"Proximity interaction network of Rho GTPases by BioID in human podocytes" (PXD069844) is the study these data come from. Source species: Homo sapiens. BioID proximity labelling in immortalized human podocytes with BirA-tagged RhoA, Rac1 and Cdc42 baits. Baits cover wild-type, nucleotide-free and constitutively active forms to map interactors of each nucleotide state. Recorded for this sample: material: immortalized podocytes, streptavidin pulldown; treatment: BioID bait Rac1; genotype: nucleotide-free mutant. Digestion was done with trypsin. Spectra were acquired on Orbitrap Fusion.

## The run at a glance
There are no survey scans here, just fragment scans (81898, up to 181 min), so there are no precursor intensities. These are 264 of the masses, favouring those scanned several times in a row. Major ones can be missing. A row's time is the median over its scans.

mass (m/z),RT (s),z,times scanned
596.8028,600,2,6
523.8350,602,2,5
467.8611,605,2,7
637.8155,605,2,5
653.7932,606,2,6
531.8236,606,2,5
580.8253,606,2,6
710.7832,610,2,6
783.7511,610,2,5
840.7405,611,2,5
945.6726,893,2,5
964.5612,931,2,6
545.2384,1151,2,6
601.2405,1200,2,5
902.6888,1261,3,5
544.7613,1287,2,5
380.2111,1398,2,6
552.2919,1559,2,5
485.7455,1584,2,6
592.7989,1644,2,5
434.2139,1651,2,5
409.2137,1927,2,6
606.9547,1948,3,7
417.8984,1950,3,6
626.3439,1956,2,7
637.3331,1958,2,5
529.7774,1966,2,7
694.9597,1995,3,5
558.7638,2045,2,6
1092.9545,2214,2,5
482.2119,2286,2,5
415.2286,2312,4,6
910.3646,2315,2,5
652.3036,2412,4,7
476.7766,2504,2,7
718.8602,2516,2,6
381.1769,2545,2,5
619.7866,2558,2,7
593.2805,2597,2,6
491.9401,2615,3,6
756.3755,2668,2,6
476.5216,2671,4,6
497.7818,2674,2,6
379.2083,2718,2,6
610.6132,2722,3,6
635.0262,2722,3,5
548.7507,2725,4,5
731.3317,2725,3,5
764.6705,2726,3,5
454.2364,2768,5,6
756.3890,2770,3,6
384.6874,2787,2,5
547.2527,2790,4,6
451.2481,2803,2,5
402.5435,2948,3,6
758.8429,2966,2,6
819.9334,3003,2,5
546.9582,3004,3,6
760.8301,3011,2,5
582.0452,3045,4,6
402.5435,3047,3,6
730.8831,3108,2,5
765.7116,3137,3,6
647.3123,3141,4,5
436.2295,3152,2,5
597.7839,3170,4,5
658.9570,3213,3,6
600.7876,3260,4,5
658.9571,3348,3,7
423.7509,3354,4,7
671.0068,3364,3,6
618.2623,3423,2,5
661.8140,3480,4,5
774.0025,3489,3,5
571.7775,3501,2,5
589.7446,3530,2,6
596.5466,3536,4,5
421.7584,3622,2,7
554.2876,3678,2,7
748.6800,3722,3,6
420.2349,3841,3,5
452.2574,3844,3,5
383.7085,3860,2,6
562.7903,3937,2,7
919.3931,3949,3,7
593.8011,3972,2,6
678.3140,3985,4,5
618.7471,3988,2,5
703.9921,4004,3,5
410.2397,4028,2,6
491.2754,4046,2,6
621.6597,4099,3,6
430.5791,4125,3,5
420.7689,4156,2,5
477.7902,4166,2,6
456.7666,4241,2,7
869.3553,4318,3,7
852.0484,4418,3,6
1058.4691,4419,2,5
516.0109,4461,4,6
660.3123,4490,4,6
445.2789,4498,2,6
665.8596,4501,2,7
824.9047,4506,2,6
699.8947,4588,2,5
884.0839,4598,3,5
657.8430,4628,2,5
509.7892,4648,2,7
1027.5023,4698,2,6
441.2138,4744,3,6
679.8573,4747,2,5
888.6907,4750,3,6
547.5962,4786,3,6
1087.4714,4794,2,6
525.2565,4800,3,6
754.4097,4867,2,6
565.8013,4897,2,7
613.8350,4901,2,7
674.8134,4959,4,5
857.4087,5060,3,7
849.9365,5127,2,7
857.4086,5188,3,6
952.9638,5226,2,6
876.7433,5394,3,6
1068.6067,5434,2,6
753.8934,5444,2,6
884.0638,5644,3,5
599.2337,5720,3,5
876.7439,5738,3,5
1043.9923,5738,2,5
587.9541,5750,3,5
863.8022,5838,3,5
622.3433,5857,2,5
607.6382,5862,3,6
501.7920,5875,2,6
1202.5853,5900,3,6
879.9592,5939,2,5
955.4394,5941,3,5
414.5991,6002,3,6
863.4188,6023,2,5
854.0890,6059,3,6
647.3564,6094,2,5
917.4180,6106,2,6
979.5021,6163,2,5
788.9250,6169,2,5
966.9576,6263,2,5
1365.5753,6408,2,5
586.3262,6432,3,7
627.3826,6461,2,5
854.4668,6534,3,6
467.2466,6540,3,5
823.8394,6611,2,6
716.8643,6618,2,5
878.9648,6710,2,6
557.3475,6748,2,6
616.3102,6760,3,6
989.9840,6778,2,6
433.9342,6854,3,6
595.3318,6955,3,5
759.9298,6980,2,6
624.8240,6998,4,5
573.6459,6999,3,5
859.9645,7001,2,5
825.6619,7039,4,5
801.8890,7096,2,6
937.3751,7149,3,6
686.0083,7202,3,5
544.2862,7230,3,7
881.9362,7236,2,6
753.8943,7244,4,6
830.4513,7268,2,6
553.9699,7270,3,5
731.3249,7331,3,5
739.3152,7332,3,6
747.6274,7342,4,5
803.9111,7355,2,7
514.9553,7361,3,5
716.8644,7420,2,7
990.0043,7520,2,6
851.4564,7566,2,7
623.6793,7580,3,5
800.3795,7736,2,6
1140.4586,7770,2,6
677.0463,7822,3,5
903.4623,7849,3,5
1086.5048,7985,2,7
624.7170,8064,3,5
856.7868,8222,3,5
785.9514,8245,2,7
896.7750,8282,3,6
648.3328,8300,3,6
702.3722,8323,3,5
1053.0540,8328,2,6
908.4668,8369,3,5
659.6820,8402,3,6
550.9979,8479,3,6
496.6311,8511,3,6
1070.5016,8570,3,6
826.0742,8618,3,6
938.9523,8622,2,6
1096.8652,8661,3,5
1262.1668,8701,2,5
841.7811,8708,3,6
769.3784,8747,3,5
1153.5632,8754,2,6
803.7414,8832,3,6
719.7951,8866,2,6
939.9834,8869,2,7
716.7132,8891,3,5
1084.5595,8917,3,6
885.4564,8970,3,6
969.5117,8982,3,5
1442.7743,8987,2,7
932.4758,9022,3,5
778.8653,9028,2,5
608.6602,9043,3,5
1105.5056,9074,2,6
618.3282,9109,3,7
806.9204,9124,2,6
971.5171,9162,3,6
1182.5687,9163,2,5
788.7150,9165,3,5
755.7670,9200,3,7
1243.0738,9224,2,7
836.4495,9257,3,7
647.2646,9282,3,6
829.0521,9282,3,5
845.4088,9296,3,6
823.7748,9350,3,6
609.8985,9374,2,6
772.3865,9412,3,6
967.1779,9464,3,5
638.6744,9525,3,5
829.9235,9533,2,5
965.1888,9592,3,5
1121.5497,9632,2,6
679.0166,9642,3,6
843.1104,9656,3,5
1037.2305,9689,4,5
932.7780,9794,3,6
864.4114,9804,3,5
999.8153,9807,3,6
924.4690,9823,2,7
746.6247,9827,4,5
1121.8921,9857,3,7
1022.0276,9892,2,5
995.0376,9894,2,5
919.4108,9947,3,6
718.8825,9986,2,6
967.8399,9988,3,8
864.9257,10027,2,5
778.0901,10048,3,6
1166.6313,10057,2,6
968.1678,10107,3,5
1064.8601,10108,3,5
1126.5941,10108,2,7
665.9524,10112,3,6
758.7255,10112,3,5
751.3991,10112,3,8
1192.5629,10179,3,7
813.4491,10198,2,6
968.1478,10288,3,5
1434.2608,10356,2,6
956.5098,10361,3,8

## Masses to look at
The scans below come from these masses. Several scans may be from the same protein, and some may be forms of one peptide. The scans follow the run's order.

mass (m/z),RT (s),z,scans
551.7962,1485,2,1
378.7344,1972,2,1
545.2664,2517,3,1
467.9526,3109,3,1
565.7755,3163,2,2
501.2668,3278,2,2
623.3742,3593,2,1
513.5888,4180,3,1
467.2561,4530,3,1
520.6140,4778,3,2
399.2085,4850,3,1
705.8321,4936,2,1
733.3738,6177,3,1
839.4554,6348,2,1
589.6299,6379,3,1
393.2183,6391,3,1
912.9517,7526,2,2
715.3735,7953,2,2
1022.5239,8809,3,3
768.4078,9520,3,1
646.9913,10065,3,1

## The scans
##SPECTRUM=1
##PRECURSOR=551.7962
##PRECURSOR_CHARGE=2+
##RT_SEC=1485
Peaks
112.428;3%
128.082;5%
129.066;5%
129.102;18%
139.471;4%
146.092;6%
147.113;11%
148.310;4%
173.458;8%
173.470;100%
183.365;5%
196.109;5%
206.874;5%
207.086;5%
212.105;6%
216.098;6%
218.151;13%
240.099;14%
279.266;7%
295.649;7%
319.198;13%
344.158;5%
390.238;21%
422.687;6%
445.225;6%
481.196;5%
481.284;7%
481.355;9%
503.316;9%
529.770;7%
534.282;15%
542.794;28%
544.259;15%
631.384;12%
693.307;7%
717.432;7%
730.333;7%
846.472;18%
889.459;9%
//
Annotated peaks: 147.113 is y1, 218.151 is y2, 319.198 is y3, 390.238 is y4, 503.316 is y5, 631.384 is y6, 846.472 is y8, 344.158 is b3, 129.102 is y1-H2O, 240.099 is b2-NH3, 542.794 is parent-H2O^2+
Putative IDs:
* QQSQQIATAK	0.99
From: Rho GTPase-activating protein 35 (ARHGAP35, Q9NRY4)

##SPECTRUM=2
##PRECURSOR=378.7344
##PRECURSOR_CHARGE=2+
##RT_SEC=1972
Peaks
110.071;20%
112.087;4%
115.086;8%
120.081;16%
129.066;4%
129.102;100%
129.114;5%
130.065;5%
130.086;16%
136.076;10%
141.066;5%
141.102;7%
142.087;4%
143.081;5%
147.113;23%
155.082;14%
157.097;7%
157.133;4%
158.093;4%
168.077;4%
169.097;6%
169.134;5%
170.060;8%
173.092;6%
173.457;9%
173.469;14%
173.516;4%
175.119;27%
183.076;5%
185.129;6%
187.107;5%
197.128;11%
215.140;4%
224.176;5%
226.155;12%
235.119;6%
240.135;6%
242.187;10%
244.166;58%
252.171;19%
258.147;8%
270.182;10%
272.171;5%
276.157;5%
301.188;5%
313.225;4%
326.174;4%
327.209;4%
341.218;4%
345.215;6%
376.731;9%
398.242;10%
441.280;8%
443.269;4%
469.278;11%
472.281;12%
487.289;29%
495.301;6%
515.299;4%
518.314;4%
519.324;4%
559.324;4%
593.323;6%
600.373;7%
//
Annotated peaks: 147.113 is y1, 244.166 is y2, 345.215 is y3, 487.289 is y5, 600.373 is y6, 157.097 is b1, 270.182 is b2, 341.218 is b3, 130.086 is y1-NH3, 226.155 is y2-H2O, 398.242 is y4-H2O, 469.278 is y5-H2O, 252.171 is b2-H2O, 593.323 is b6-NH3, 129.102 is a1, 242.187 is a2, 313.225 is a3, 115.086 is int AA-CO, 143.081 is int AA, 155.082 is int AT-H2O, 157.133 is int LA-CO, 173.092 is int AT, 185.129 is int LA
Putative IDs:
* (+27.99)-KLAATPK	0.90
From: Histone H1.0 (H1-0, P07305)

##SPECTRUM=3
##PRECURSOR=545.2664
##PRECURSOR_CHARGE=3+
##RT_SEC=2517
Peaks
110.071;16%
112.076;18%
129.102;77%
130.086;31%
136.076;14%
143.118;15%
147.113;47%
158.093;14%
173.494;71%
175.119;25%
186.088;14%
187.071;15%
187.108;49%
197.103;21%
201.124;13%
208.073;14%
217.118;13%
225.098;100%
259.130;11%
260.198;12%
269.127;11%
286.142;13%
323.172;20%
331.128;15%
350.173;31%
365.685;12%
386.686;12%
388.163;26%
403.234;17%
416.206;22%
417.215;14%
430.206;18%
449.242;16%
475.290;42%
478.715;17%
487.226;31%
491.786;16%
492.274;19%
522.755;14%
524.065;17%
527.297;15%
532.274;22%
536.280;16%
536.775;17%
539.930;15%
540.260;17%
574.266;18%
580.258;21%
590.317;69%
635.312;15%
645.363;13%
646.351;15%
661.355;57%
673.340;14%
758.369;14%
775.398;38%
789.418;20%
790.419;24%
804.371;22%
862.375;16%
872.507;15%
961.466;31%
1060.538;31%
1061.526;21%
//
Annotated peaks: 147.113 is y1, 260.198 is y2, 475.290 is y4, 590.317 is y5, 661.355 is y6, 775.398 is y7, 961.466 is y9, 1060.538 is y10, 225.098 is b2, 388.163 is b3, 574.266 is b4, 673.340 is b5, 365.685 is b6^2+, 430.206 is b7^2+, 487.226 is b8^2+, 580.258 is b10^2+, 129.102 is y1-H2O, 130.086 is y1-NH3, 758.369 is y7-NH3, 478.715 is b8-NH3^2+, 197.103 is a2, 158.093 is int NA-CO, 186.088 is int NA, 187.071 is int GE, 286.142 is int VGE, 331.128 is int DSQ, 350.173 is int YK(+58.01), 449.242 is int YK(+58.01)V, 110.071 is immonium H, 136.076 is immonium Y
Putative IDs:
* SHYK(+58.01)VGENADSQIK	0.75
* something unlisted	0.25
From: Histone H1.0 (H1-0, P07305), if the peptide is right

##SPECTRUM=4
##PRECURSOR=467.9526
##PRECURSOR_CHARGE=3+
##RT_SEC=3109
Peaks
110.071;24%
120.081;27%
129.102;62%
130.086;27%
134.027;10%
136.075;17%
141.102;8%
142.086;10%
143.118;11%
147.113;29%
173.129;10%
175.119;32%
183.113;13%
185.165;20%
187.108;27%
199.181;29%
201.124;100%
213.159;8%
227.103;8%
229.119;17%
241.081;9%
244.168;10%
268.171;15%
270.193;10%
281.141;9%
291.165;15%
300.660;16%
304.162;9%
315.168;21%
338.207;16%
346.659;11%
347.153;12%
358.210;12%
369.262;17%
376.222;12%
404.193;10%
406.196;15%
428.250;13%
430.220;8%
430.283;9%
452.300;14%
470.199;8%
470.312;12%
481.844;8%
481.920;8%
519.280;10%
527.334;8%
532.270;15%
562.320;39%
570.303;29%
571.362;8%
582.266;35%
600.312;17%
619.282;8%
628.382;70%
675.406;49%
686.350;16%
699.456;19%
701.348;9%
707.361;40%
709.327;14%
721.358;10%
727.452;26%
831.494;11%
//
Annotated peaks: 147.113 is y1, 376.222 is y3, 562.320 is y4, 675.406 is y5, 338.207 is y5^2+, 831.494 is y7, 270.193 is b2, 369.262 is b3, 470.312 is b4, 571.362 is b5, 628.382 is b6, 727.452 is b7, 129.102 is y1-H2O, 130.086 is y1-NH3, 358.210 is y3-H2O, 452.300 is b4-H2O, 699.456 is a7, 428.250 is int LK(+58.01)Q
Putative IDs:
* RLVTTGVLK(+58.01)QTK	0.75
* something unlisted	0.25
From: Histone H1.0 (H1-0, P07305), if the peptide is right

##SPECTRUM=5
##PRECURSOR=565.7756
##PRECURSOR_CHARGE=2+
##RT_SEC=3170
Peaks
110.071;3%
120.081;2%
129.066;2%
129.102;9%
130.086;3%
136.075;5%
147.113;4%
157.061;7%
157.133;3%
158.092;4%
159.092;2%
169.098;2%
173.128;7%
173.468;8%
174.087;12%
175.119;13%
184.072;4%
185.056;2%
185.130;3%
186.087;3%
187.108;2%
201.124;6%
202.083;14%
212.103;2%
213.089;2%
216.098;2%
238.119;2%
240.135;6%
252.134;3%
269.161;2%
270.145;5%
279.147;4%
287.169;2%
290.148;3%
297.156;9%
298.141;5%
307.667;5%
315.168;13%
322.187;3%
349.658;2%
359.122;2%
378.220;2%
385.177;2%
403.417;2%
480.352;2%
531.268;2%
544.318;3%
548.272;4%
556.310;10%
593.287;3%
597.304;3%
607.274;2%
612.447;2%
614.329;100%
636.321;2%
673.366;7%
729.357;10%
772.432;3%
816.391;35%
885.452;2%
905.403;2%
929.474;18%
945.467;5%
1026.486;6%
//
Annotated peaks: 175.119 is y1, 290.148 is y2, 614.329 is y5, 307.667 is y5^2+, 729.357 is y6, 816.391 is y7, 929.474 is y8, 202.083 is b2, 315.168 is b3, 158.092 is y1-NH3, 597.304 is y5-NH3, 184.072 is b2-H2O, 185.056 is b2-NH3, 297.156 is b3-H2O, 298.141 is b3-NH3, 385.177 is b4-NH3, 174.087 is a2, 173.128 is int SL-CO, 201.124 is int SL, 212.103 is int PN, 213.089 is int DP
Putative IDs:
* NSLSDPNIDR	0.99
From: Rho GTPase-activating protein 35 (ARHGAP35, Q9NRY4)

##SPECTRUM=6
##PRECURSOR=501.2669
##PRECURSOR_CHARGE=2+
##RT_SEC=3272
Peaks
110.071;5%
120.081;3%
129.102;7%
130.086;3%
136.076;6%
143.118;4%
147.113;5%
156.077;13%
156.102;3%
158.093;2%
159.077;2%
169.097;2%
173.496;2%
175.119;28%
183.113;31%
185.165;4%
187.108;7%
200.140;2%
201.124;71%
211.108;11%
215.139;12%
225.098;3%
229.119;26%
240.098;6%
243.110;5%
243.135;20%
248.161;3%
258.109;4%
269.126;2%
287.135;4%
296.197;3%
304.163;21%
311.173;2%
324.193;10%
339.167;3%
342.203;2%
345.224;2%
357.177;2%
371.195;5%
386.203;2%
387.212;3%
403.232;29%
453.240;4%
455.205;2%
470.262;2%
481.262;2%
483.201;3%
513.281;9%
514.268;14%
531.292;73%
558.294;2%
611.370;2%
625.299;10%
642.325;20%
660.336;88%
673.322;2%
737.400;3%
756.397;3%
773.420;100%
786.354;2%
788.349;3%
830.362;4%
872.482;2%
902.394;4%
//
Annotated peaks: 175.119 is y1, 304.163 is y2, 403.232 is y3, 531.292 is y4, 660.336 is y5, 773.420 is y6, 387.212 is y6^2+, 872.482 is y7, 229.119 is b2, 342.203 is b3, 158.093 is y1-NH3, 287.135 is y2-NH3, 386.203 is y3-NH3, 513.281 is y4-H2O, 514.268 is y4-NH3, 642.325 is y5-H2O, 756.397 is y6-NH3, 211.108 is b2-H2O, 324.193 is b3-H2O, 453.240 is b4-H2O, 201.124 is a2, 215.139 is int LE-CO, 240.098 is int EQ-H2O, 243.135 is int LE, 258.109 is int EQ, 339.167 is int EQV-H2O, 357.177 is int EQV, 371.195 is int LEQ, 470.262 is int VLEQ
Putative IDs:
* EVLEQVER	0.99
From: Tyrosine-protein kinase Yes (YES1, P07947) (or a close relative)

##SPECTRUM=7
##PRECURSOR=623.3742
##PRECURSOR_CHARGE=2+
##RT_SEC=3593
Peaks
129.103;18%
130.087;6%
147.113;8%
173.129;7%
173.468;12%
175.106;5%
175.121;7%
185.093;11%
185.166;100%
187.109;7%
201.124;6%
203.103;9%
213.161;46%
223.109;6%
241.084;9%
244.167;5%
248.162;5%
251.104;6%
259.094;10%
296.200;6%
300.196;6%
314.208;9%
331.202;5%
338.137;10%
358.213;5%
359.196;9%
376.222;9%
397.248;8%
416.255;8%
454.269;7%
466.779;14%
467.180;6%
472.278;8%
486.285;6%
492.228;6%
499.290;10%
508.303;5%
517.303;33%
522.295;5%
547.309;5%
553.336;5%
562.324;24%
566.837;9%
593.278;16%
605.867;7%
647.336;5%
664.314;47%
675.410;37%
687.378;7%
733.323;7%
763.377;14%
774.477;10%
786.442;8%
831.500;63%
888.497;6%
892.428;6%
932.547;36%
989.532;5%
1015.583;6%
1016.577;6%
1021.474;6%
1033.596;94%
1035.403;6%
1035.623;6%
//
Annotated peaks: 147.113 is y1, 248.162 is y2, 376.222 is y3, 562.324 is y4, 675.410 is y5, 774.477 is y6, 831.500 is y7, 416.255 is y7^2+, 932.547 is y8, 466.779 is y8^2+, 1033.596 is y9, 517.303 is y9^2+, 566.837 is y10^2+, 213.161 is b2, 314.208 is b3, 472.278 is b5, 129.103 is y1-H2O, 130.087 is y1-NH3, 358.213 is y3-H2O, 359.196 is y3-NH3, 1015.583 is y9-H2O, 1016.577 is y9-NH3, 508.303 is y9-H2O^2+, 296.200 is b3-H2O, 397.248 is b4-H2O, 454.269 is b5-H2O, 553.336 is b6-H2O, 185.166 is a2, 173.129 is int VT-CO, 185.093 is int TT-H2O, 201.124 is int VT, 203.103 is int TT, 300.196 is int LK(+58.01)
Putative IDs:
* LVTTGVLK(+58.01)QTK	0.75
* something unlisted	0.25
From: Histone H1.0 (H1-0, P07305), if the peptide is right

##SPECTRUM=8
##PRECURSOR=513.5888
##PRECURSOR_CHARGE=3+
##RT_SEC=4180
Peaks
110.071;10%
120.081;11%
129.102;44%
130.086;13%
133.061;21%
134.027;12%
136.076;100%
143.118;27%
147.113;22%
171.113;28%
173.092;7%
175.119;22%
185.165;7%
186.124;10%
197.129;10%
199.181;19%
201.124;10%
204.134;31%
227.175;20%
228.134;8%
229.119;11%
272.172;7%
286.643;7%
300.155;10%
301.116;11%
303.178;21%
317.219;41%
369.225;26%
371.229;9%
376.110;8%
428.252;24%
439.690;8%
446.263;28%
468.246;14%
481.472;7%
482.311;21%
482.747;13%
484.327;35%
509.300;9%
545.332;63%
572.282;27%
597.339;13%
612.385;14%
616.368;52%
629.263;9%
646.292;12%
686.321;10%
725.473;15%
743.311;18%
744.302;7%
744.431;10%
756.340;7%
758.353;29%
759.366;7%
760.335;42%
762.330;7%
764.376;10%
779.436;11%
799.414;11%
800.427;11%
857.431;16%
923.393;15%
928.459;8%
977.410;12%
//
Annotated peaks: 147.113 is y1, 204.134 is y2, 317.219 is y3, 446.263 is y4, 545.332 is y5, 616.368 is y6, 779.436 is y7, 371.229 is b3, 646.292 is b5, 760.335 is b6, 923.393 is b7, 129.102 is y1-H2O, 130.086 is y1-NH3, 186.124 is y2-H2O, 428.252 is y4-H2O, 468.246 is b4-NH3, 629.263 is b5-NH3, 743.311 is b6-NH3, 977.410 is b8-NH3, 143.118 is int AV-CO, 171.113 is int AV, 201.124 is int VE-CO, 229.119 is int VE, 300.155 is int AVE, 136.076 is immonium Y
Putative IDs:
* KIENC(+58.01)NYAVELGK	0.50
* KLENC(+58.01)NYAVELGK	0.50
From: Plastin-2 (LCP1, P13796) (or a close relative)

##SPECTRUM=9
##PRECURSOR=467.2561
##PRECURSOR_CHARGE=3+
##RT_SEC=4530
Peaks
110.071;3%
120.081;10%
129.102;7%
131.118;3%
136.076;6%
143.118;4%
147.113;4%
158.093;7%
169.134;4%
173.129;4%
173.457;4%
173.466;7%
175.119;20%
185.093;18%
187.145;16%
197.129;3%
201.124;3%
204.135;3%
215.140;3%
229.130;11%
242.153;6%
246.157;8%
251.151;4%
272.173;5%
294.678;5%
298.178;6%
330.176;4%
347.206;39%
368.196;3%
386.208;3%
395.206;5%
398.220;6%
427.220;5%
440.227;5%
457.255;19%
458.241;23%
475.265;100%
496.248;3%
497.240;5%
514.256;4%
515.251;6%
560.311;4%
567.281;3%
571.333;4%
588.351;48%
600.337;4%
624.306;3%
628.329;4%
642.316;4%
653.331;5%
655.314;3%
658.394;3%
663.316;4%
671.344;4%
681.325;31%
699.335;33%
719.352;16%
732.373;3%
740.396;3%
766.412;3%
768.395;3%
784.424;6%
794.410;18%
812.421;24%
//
Annotated peaks: 175.119 is y1, 475.265 is y4, 588.351 is y5, 294.678 is y5^2+, 699.335 is b6, 812.421 is b7, 158.093 is y1-NH3, 457.255 is y4-H2O, 458.241 is y4-NH3, 229.130 is y4-H2O^2+, 567.281 is b5-H2O, 681.325 is b6-H2O, 794.410 is b7-H2O, 671.344 is a6, 784.424 is a7, 185.093 is int PS
Putative IDs:
* DVK(+58.01)PSNILVNSR	0.35
* something unlisted	0.65
From: Dual specificity mitogen-activated protein kinase kinase 2 (MAP2K2, P36507) (or a close relative), if the peptide is right

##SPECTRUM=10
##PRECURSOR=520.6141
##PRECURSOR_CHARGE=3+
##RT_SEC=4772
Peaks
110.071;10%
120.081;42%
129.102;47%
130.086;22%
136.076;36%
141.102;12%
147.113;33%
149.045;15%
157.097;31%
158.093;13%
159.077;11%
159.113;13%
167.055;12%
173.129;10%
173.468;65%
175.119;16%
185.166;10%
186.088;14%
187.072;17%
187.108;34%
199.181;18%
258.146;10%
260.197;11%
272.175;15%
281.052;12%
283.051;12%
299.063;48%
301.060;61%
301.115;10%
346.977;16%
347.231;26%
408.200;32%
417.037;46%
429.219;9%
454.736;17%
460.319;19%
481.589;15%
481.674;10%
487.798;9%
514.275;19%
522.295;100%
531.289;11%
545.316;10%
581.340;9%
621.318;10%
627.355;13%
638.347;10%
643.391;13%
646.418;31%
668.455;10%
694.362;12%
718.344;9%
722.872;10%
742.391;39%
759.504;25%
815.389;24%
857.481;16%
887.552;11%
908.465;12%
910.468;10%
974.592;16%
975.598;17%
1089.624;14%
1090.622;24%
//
Annotated peaks: 147.113 is y1, 260.197 is y2, 347.231 is y3, 460.319 is y4, 646.418 is y5, 759.504 is y6, 887.552 is y7, 974.592 is y8, 487.798 is y8^2+, 1089.624 is y9, 545.316 is y9^2+, 157.097 is b2, 130.086 is y1-NH3, 129.102 is a2, 258.146 is a3, 301.115 is int GEN, 975.598 is y8 iso1
Putative IDs:
* VGENADSQIK(+58.01)LSIK	0.75
* something unlisted	0.25
From: Histone H1.0 (H1-0, P07305), if the peptide is right

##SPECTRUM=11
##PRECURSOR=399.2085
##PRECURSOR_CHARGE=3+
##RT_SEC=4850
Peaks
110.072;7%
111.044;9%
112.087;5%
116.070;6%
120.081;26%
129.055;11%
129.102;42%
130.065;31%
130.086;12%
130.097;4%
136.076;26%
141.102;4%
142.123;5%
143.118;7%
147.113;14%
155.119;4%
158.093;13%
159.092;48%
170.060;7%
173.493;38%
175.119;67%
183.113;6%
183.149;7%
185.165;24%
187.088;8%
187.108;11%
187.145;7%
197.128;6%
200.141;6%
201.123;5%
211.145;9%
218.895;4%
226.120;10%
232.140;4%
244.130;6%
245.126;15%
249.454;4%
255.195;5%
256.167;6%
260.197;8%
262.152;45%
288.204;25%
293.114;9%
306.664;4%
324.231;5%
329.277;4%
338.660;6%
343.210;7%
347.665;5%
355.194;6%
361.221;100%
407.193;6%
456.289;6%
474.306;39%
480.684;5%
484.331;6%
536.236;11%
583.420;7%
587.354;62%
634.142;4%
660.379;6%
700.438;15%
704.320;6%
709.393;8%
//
Annotated peaks: 175.119 is y1, 262.152 is y2, 361.221 is y3, 474.306 is y4, 660.379 is y5, 244.130 is b2, 407.193 is b3, 536.236 is b4, 158.093 is y1-NH3, 245.126 is y2-NH3, 343.210 is y3-H2O, 456.289 is y4-H2O, 226.120 is b2-H2O, 187.108 is int VS, 293.114 is int YE, 112.087 is immonium R-NH3, 136.076 is immonium Y, 159.092 is immonium W
Putative IDs:
* DKYEWLVSR	0.98
From: Rho GTPase-activating protein 35 (ARHGAP35, Q9NRY4)

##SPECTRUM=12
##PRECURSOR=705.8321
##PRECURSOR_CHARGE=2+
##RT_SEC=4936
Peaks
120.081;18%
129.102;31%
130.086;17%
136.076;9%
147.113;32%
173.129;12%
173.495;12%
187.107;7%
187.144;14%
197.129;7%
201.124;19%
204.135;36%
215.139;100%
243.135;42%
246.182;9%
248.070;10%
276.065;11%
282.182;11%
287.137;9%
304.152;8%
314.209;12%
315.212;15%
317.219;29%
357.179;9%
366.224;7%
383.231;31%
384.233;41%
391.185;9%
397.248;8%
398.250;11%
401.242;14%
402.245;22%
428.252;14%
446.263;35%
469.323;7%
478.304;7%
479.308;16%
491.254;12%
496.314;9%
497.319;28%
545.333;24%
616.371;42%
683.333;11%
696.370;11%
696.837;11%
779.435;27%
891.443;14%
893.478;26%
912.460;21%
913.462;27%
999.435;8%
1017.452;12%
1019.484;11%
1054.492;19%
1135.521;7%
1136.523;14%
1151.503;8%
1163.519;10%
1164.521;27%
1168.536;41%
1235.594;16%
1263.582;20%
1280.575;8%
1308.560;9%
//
Annotated peaks: 147.113 is y1, 204.135 is y2, 317.219 is y3, 446.263 is y4, 545.333 is y5, 616.371 is y6, 779.435 is y7, 893.478 is y8, 1054.492 is y9, 1168.536 is y10, 243.135 is b2, 357.179 is b3, 129.102 is y1-H2O, 130.086 is y1-NH3, 187.107 is y2-NH3, 428.252 is y4-H2O, 1151.503 is y10-NH3, 215.139 is a2, 696.837 is parent-H2O^2+, 248.070 is int NC(+58.01)-CO, 276.065 is int NC(+58.01), 136.076 is immonium Y
Putative IDs:
* IENC(+58.01)NYAVELGK	0.50
* LENC(+58.01)NYAVELGK	0.50
From: Plastin-2 (LCP1, P13796) (or a close relative)

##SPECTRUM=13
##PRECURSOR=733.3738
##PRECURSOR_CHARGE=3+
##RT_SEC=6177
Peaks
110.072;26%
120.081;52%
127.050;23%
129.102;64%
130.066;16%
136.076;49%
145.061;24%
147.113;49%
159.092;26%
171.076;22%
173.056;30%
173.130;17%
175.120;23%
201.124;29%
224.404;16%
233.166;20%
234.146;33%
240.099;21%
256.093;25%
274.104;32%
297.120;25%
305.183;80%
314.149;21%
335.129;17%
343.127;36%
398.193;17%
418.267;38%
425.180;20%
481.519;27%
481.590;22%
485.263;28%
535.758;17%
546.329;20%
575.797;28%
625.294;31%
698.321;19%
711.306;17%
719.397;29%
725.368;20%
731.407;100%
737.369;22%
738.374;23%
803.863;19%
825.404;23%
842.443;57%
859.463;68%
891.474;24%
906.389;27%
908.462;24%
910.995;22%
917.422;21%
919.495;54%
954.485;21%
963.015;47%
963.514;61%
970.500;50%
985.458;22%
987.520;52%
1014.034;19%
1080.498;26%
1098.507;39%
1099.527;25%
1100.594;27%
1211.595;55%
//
Annotated peaks: 147.113 is y1, 234.146 is y2, 305.183 is y3, 418.267 is y4, 546.329 is y5, 731.407 is y7, 859.463 is y8, 987.520 is y9, 1100.594 is y10, 719.397 is y13^2+, 919.495 is y17^2+, 963.015 is y18^2+, 173.056 is b2, 274.104 is b3, 1098.507 is b11, 1211.595 is b12, 129.102 is y1-H2O, 201.124 is y4-NH3^2+, 842.443 is y8-NH3, 970.500 is y9-NH3, 485.263 is y9-H2O^2+, 910.995 is y17-NH3^2+, 954.485 is y18-NH3^2+, 256.093 is b3-H2O, 343.127 is b4-H2O, 1080.498 is b11-H2O, 145.061 is a2, 314.149 is int QQG, 110.072 is immonium H, 963.514 is y18^2+ iso1
Putative IDs:
* GDTSGETLHSLIQQGQQIASK	0.99
From: Rho GTPase-activating protein 35 (ARHGAP35, Q9NRY4)

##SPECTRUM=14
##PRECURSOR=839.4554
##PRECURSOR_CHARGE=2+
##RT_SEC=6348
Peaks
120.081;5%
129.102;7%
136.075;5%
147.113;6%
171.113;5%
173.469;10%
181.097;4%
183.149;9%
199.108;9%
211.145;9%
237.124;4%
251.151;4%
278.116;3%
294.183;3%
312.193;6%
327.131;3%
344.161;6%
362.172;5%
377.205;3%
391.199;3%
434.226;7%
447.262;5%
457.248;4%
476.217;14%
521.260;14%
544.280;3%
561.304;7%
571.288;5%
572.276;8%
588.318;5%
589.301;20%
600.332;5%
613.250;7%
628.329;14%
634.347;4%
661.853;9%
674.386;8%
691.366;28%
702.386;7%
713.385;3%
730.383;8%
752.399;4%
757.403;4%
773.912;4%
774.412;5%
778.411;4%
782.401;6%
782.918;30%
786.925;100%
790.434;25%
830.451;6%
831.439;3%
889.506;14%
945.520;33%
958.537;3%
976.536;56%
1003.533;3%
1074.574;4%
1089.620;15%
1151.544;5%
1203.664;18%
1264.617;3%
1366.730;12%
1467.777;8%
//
Annotated peaks: 147.113 is y1, 377.205 is y3, 434.226 is y4, 521.260 is y5, 634.347 is y6, 691.366 is y7, 790.434 is y8, 889.506 is y9, 976.536 is y10, 1089.620 is y11, 1203.664 is y12, 1366.730 is y13, 1467.777 is y14, 782.918 is y15^2+, 211.145 is b2, 312.193 is b3, 589.301 is b5, 702.386 is b6, 129.102 is y1-H2O, 773.912 is y15-H2O^2+, 774.412 is y15-NH3^2+, 294.183 is b3-H2O, 457.248 is b4-H2O, 571.288 is b5-H2O, 572.276 is b5-NH3, 183.149 is a2, 561.304 is a5, 674.386 is a6, 830.451 is parent-H2O^2+, 171.113 is int GL, 181.097 is int PT-H2O, 199.108 is int PT, 278.116 is int YN, 344.161 is int PTY-H2O, 362.172 is int PTY, 391.199 is int YNI, 476.217 is int PTYN, 136.075 is immonium Y
Putative IDs:
* IPTYNISVVGLSGTEK	0.99
From: Rho GTPase-activating protein 35 (ARHGAP35, Q9NRY4)

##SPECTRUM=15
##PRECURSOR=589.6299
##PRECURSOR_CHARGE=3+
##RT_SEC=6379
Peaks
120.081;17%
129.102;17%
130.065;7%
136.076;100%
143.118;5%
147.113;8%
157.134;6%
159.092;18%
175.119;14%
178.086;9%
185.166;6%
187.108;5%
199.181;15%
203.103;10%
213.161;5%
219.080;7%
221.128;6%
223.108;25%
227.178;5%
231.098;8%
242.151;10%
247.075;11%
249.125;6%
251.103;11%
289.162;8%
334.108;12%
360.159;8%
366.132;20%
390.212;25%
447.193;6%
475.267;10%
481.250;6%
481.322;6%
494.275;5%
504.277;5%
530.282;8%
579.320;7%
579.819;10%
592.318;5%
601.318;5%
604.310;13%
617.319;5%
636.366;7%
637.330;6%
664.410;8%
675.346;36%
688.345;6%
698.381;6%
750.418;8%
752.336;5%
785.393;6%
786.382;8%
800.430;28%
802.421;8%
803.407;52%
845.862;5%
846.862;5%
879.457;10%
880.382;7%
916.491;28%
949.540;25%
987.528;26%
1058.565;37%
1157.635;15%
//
Annotated peaks: 175.119 is y1, 289.162 is y2, 475.267 is y3, 604.310 is y4, 675.346 is y5, 803.407 is y6, 916.491 is y7, 987.528 is y8, 1058.565 is y9, 1157.635 is y10, 579.320 is y10^2+, 802.421 is y14^2+, 251.103 is b2, 366.132 is b3, 785.393 is y6-H2O, 786.382 is y6-NH3, 223.108 is a2, 185.166 is int IV-CO, 213.161 is int IV, 219.080 is int DM-CO, 242.151 is int IQ, 247.075 is int DM, 334.108 is int SDM, 360.159 is int DMI, 447.193 is int SDMI, 136.076 is immonium Y, 579.819 is y10^2+ iso1
Putative IDs:
* YSDMIVAAIQAEK(+58.01)NR	0.75
* something unlisted	0.25
From: Histone H1.0 (H1-0, P07305), if the peptide is right

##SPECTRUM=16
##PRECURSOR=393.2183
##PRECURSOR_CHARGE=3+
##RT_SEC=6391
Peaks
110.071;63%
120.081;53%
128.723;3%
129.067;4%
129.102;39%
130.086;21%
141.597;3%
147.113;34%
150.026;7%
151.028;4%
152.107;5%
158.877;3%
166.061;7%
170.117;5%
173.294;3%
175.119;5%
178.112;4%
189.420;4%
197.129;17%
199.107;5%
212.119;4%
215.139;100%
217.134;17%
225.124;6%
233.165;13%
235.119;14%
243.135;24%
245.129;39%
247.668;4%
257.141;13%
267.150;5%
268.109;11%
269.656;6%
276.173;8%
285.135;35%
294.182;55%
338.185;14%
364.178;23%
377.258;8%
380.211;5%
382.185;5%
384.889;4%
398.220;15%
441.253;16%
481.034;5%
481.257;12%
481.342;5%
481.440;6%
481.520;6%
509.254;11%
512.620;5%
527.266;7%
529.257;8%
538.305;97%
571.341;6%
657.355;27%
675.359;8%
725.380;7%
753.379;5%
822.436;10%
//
Annotated peaks: 147.113 is y1, 294.182 is y2, 441.253 is y3, 538.305 is y4, 269.656 is y4^2+, 675.359 is y5, 338.185 is y5^2+, 822.436 is y6, 243.135 is b2, 129.102 is y1-H2O, 130.086 is y1-NH3, 276.173 is y2-H2O, 225.124 is b2-H2O, 215.139 is a2, 217.134 is int PF-CO, 235.119 is int HP, 245.129 is int PF, 257.141 is int FH-CO, 285.135 is int FH, 382.185 is int FHP, 398.220 is int IFH, 527.266 is int EIFH, 529.257 is int FHPF, 110.071 is immonium H, 120.081 is immonium F
Putative IDs:
* LEIFHPFFK	0.99
From: Rho GTPase-activating protein 35 (ARHGAP35, Q9NRY4)

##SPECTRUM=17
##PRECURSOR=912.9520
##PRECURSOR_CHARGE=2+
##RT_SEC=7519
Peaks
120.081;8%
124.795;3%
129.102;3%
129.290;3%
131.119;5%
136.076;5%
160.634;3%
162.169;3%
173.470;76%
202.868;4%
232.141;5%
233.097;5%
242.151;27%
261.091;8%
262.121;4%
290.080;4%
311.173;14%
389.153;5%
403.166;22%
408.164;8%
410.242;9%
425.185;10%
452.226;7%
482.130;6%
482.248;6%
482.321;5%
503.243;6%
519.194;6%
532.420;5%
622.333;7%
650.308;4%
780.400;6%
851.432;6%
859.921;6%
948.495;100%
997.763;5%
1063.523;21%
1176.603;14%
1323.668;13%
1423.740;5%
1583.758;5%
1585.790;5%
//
Annotated peaks: 232.141 is y2, 452.226 is y4, 622.333 is y6, 780.400 is y8, 851.432 is y9, 948.495 is y10, 1063.523 is y11, 1176.603 is y12, 1323.668 is y13, 1583.758 is y15, 242.151 is b2, 403.166 is b3, 233.097 is int C(+58.01)V-CO, 261.091 is int C(+58.01)V, 290.080 is int QC(+58.01), 120.081 is immonium F, 136.076 is immonium Y
Putative IDs:
* LQC(+58.01)VFLDPASAGIGYGR	0.99
From: Rho GTPase-activating protein 35 (ARHGAP35, Q9NRY4)

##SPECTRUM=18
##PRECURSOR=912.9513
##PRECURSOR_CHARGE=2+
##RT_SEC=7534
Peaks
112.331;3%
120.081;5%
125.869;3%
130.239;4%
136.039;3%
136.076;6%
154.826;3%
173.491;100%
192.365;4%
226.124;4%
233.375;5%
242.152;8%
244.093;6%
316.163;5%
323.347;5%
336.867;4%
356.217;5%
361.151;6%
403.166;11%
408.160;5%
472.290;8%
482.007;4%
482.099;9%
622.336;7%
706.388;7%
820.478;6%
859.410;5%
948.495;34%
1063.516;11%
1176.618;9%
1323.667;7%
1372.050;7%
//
The same precursor as scan 17 and at about the same time. The peaks in common include scan 17's b2, b3, y6, y10, y11, y12 and y13.
Annotated peaks: 622.336 is y6, 948.495 is y10, 1063.516 is y11, 1176.618 is y12, 1323.667 is y13, 242.152 is b2, 403.166 is b3, 859.410 is b7-H2O, 408.160 is int C(+58.01)VF, 120.081 is immonium F, 136.076 is immonium Y
Putative IDs:
* LQC(+58.01)VFLDPASAGIGYGR	0.90
From: Rho GTPase-activating protein 35 (ARHGAP35, Q9NRY4)

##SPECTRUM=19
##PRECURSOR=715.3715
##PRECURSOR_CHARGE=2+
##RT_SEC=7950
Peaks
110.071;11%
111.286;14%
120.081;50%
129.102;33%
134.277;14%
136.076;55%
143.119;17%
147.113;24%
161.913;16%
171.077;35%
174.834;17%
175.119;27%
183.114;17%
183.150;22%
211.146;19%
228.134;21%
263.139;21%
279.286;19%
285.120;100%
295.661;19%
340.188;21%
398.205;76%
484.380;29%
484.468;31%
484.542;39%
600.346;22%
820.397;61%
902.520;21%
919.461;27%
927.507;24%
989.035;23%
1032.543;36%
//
Annotated peaks: 147.113 is y1, 820.397 is y7, 919.461 is y8, 1032.543 is y9, 171.077 is b2, 285.120 is b3, 398.205 is b4, 129.102 is y1-H2O
Putative IDs:
* (+27.99)-AANILVGENLVC(+58.01)K	0.85
* something unlisted	0.15
From: Tyrosine-protein kinase Yes (YES1, P07947) (or a close relative)

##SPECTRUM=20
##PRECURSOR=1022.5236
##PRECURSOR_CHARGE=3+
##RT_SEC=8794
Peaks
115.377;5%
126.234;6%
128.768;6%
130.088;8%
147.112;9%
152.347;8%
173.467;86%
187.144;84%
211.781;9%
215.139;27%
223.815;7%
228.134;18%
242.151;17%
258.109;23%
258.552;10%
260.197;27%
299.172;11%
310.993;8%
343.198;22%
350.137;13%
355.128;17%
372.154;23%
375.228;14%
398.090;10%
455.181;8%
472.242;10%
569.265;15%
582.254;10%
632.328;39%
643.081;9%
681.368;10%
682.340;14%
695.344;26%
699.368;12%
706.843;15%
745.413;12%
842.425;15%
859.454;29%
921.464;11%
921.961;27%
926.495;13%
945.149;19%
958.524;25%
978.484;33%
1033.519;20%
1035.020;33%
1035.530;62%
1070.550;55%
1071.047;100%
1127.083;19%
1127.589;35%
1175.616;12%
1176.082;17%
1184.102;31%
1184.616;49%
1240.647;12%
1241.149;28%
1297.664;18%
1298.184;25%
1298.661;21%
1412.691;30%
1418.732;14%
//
Annotated peaks: 147.112 is y1, 260.197 is y2, 375.228 is y3, 632.328 is y6, 745.413 is y7, 859.454 is y8, 958.524 is y9, 1412.691 is y13, 706.843 is y13^2+, 842.425 is y16^2+, 921.464 is y18^2+, 978.484 is y19^2+, 1035.020 is y20^2+, 1070.550 is y21^2+, 1127.083 is y22^2+, 1184.102 is y23^2+, 1240.647 is y24^2+, 1297.664 is y25^2+, 215.139 is b2, 343.198 is b3, 472.242 is b4, 699.368 is b6, 926.495 is b8, 130.088 is y1-NH3, 569.265 is b5-NH3, 681.368 is b6-H2O, 682.340 is b6-NH3, 187.144 is a2, 228.134 is int NL, 242.151 is int IQ, 258.109 is int QE, 299.172 is int NLA, 372.154 is int QEN, 1035.530 is y20^2+ iso1, 1071.047 is y21^2+ iso1, 1127.589 is y22^2+ iso1, 1241.149 is y24^2+ iso1
Putative IDs:
* TIQENLNLALNSASAIGC(+58.01)HVVNIGAEDLK	0.99
From: Plastin-2 (LCP1, P13796)

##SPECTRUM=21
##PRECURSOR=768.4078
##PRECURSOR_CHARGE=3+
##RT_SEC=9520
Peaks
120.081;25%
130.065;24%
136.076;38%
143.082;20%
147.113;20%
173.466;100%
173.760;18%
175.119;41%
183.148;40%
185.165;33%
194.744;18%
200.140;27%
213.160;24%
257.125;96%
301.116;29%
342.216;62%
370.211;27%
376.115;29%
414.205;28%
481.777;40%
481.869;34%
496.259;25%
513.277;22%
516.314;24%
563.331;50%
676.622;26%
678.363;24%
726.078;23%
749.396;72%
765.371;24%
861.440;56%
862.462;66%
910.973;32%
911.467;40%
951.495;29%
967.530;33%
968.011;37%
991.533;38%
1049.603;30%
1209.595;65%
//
Annotated peaks: 175.119 is y1, 563.331 is y5, 678.363 is y6, 749.396 is y7, 1209.595 is y10, 861.440 is y15^2+, 910.973 is y16^2+, 143.082 is b2, 257.125 is b3, 370.211 is b4, 342.216 is y3-NH3, 185.165 is int LV-CO, 213.160 is int LV, 301.116 is int GEN, 120.081 is immonium F, 911.467 is y16^2+ iso1
Putative IDs:
* AANILVGENLVC(+58.01)K(+58.01)IADFGLAR	0.75
* something unlisted	0.25
From: Tyrosine-protein kinase Yes (YES1, P07947), if the peptide is right

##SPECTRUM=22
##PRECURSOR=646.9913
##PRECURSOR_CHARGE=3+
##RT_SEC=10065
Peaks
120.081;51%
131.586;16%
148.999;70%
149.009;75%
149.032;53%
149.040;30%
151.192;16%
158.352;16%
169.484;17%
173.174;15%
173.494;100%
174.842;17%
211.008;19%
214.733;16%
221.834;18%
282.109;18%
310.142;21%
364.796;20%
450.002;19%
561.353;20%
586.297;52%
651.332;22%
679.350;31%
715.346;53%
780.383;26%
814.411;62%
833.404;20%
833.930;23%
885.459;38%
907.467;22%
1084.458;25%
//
Annotated peaks: 586.297 is y4, 715.346 is y5, 814.411 is y6, 885.459 is y7, 679.350 is b6, 907.467 is b8, 833.404 is y14-NH3^2+, 310.142 is int PPD, 120.081 is immonium F
Putative IDs:
* QQPPDLVEFAVEYFTR	0.90
From: cAMP-dependent protein kinase type II-alpha regulatory subunit (PRKAR2A, P13861)

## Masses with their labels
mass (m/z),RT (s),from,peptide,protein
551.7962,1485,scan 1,QQSQQIATAK,ARHGAP35
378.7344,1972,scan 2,(+27.99)-KLAATPK,H1-0
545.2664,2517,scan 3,SHYK(+58.01)VGENADSQIK (uncertain),"H1-0, if the peptide is right"
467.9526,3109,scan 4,RLVTTGVLK(+58.01)QTK (uncertain),"H1-0, if the peptide is right"
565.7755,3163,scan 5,NSLSDPNIDR,ARHGAP35
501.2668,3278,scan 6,EVLEQVER,YES1 (or a close relative)
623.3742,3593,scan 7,LVTTGVLK(+58.01)QTK (uncertain),"H1-0, if the peptide is right"
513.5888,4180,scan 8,KIENC(+58.01)NYAVELGK (I or L uncertain),LCP1 (or a close relative)
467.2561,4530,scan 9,DVK(+58.01)PSNILVNSR (only a guess),"MAP2K2 (or a close relative), if the peptide is right"
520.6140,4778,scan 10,VGENADSQIK(+58.01)LSIK (uncertain),"H1-0, if the peptide is right"
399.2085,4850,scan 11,DKYEWLVSR,ARHGAP35
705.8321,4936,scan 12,IENC(+58.01)NYAVELGK (I or L uncertain),LCP1 (or a close relative)
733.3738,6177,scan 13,GDTSGETLHSLIQQGQQIASK,ARHGAP35
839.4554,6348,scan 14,IPTYNISVVGLSGTEK,ARHGAP35
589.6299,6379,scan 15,YSDMIVAAIQAEK(+58.01)NR (uncertain),"H1-0, if the peptide is right"
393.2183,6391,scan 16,LEIFHPFFK,ARHGAP35
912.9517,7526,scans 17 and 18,LQC(+58.01)VFLDPASAGIGYGR,ARHGAP35
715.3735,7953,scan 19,(+27.99)-AANILVGENLVC(+58.01)K,YES1 (or a close relative)
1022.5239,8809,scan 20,TIQENLNLALNSASAIGC(+58.01)HVVNIGAEDLK,LCP1
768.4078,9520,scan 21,AANILVGENLVC(+58.01)K(+58.01)IADFGLAR (uncertain),"YES1, if the peptide is right"
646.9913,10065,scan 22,QQPPDLVEFAVEYFTR,PRKAR2A

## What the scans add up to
- Scans 1, 5, 11, 13, 14, 16, 17 and 18: 7 peptides of Rho GTPase-activating protein 35 (ARHGAP35, Q9NRY4). These scans cover residues 11-26, 265-283, 588-597, 707-744 and 931-939 of its 1499 residues.
- Scans 6 and 19: 2 peptides of Tyrosine-protein kinase Yes (YES1, P07947). These scans cover residues 399-411 and 480-487 of its 543 residues. Each could also come from a close relative. Scan 21 may belong here too.
- Scans 8, 12 and 20: 3 peptides of Plastin-2 (LCP1, P13796). These scans cover residues 189-217 and 456-468 of its 627 residues. 2 of the peptides could also come from a close relative.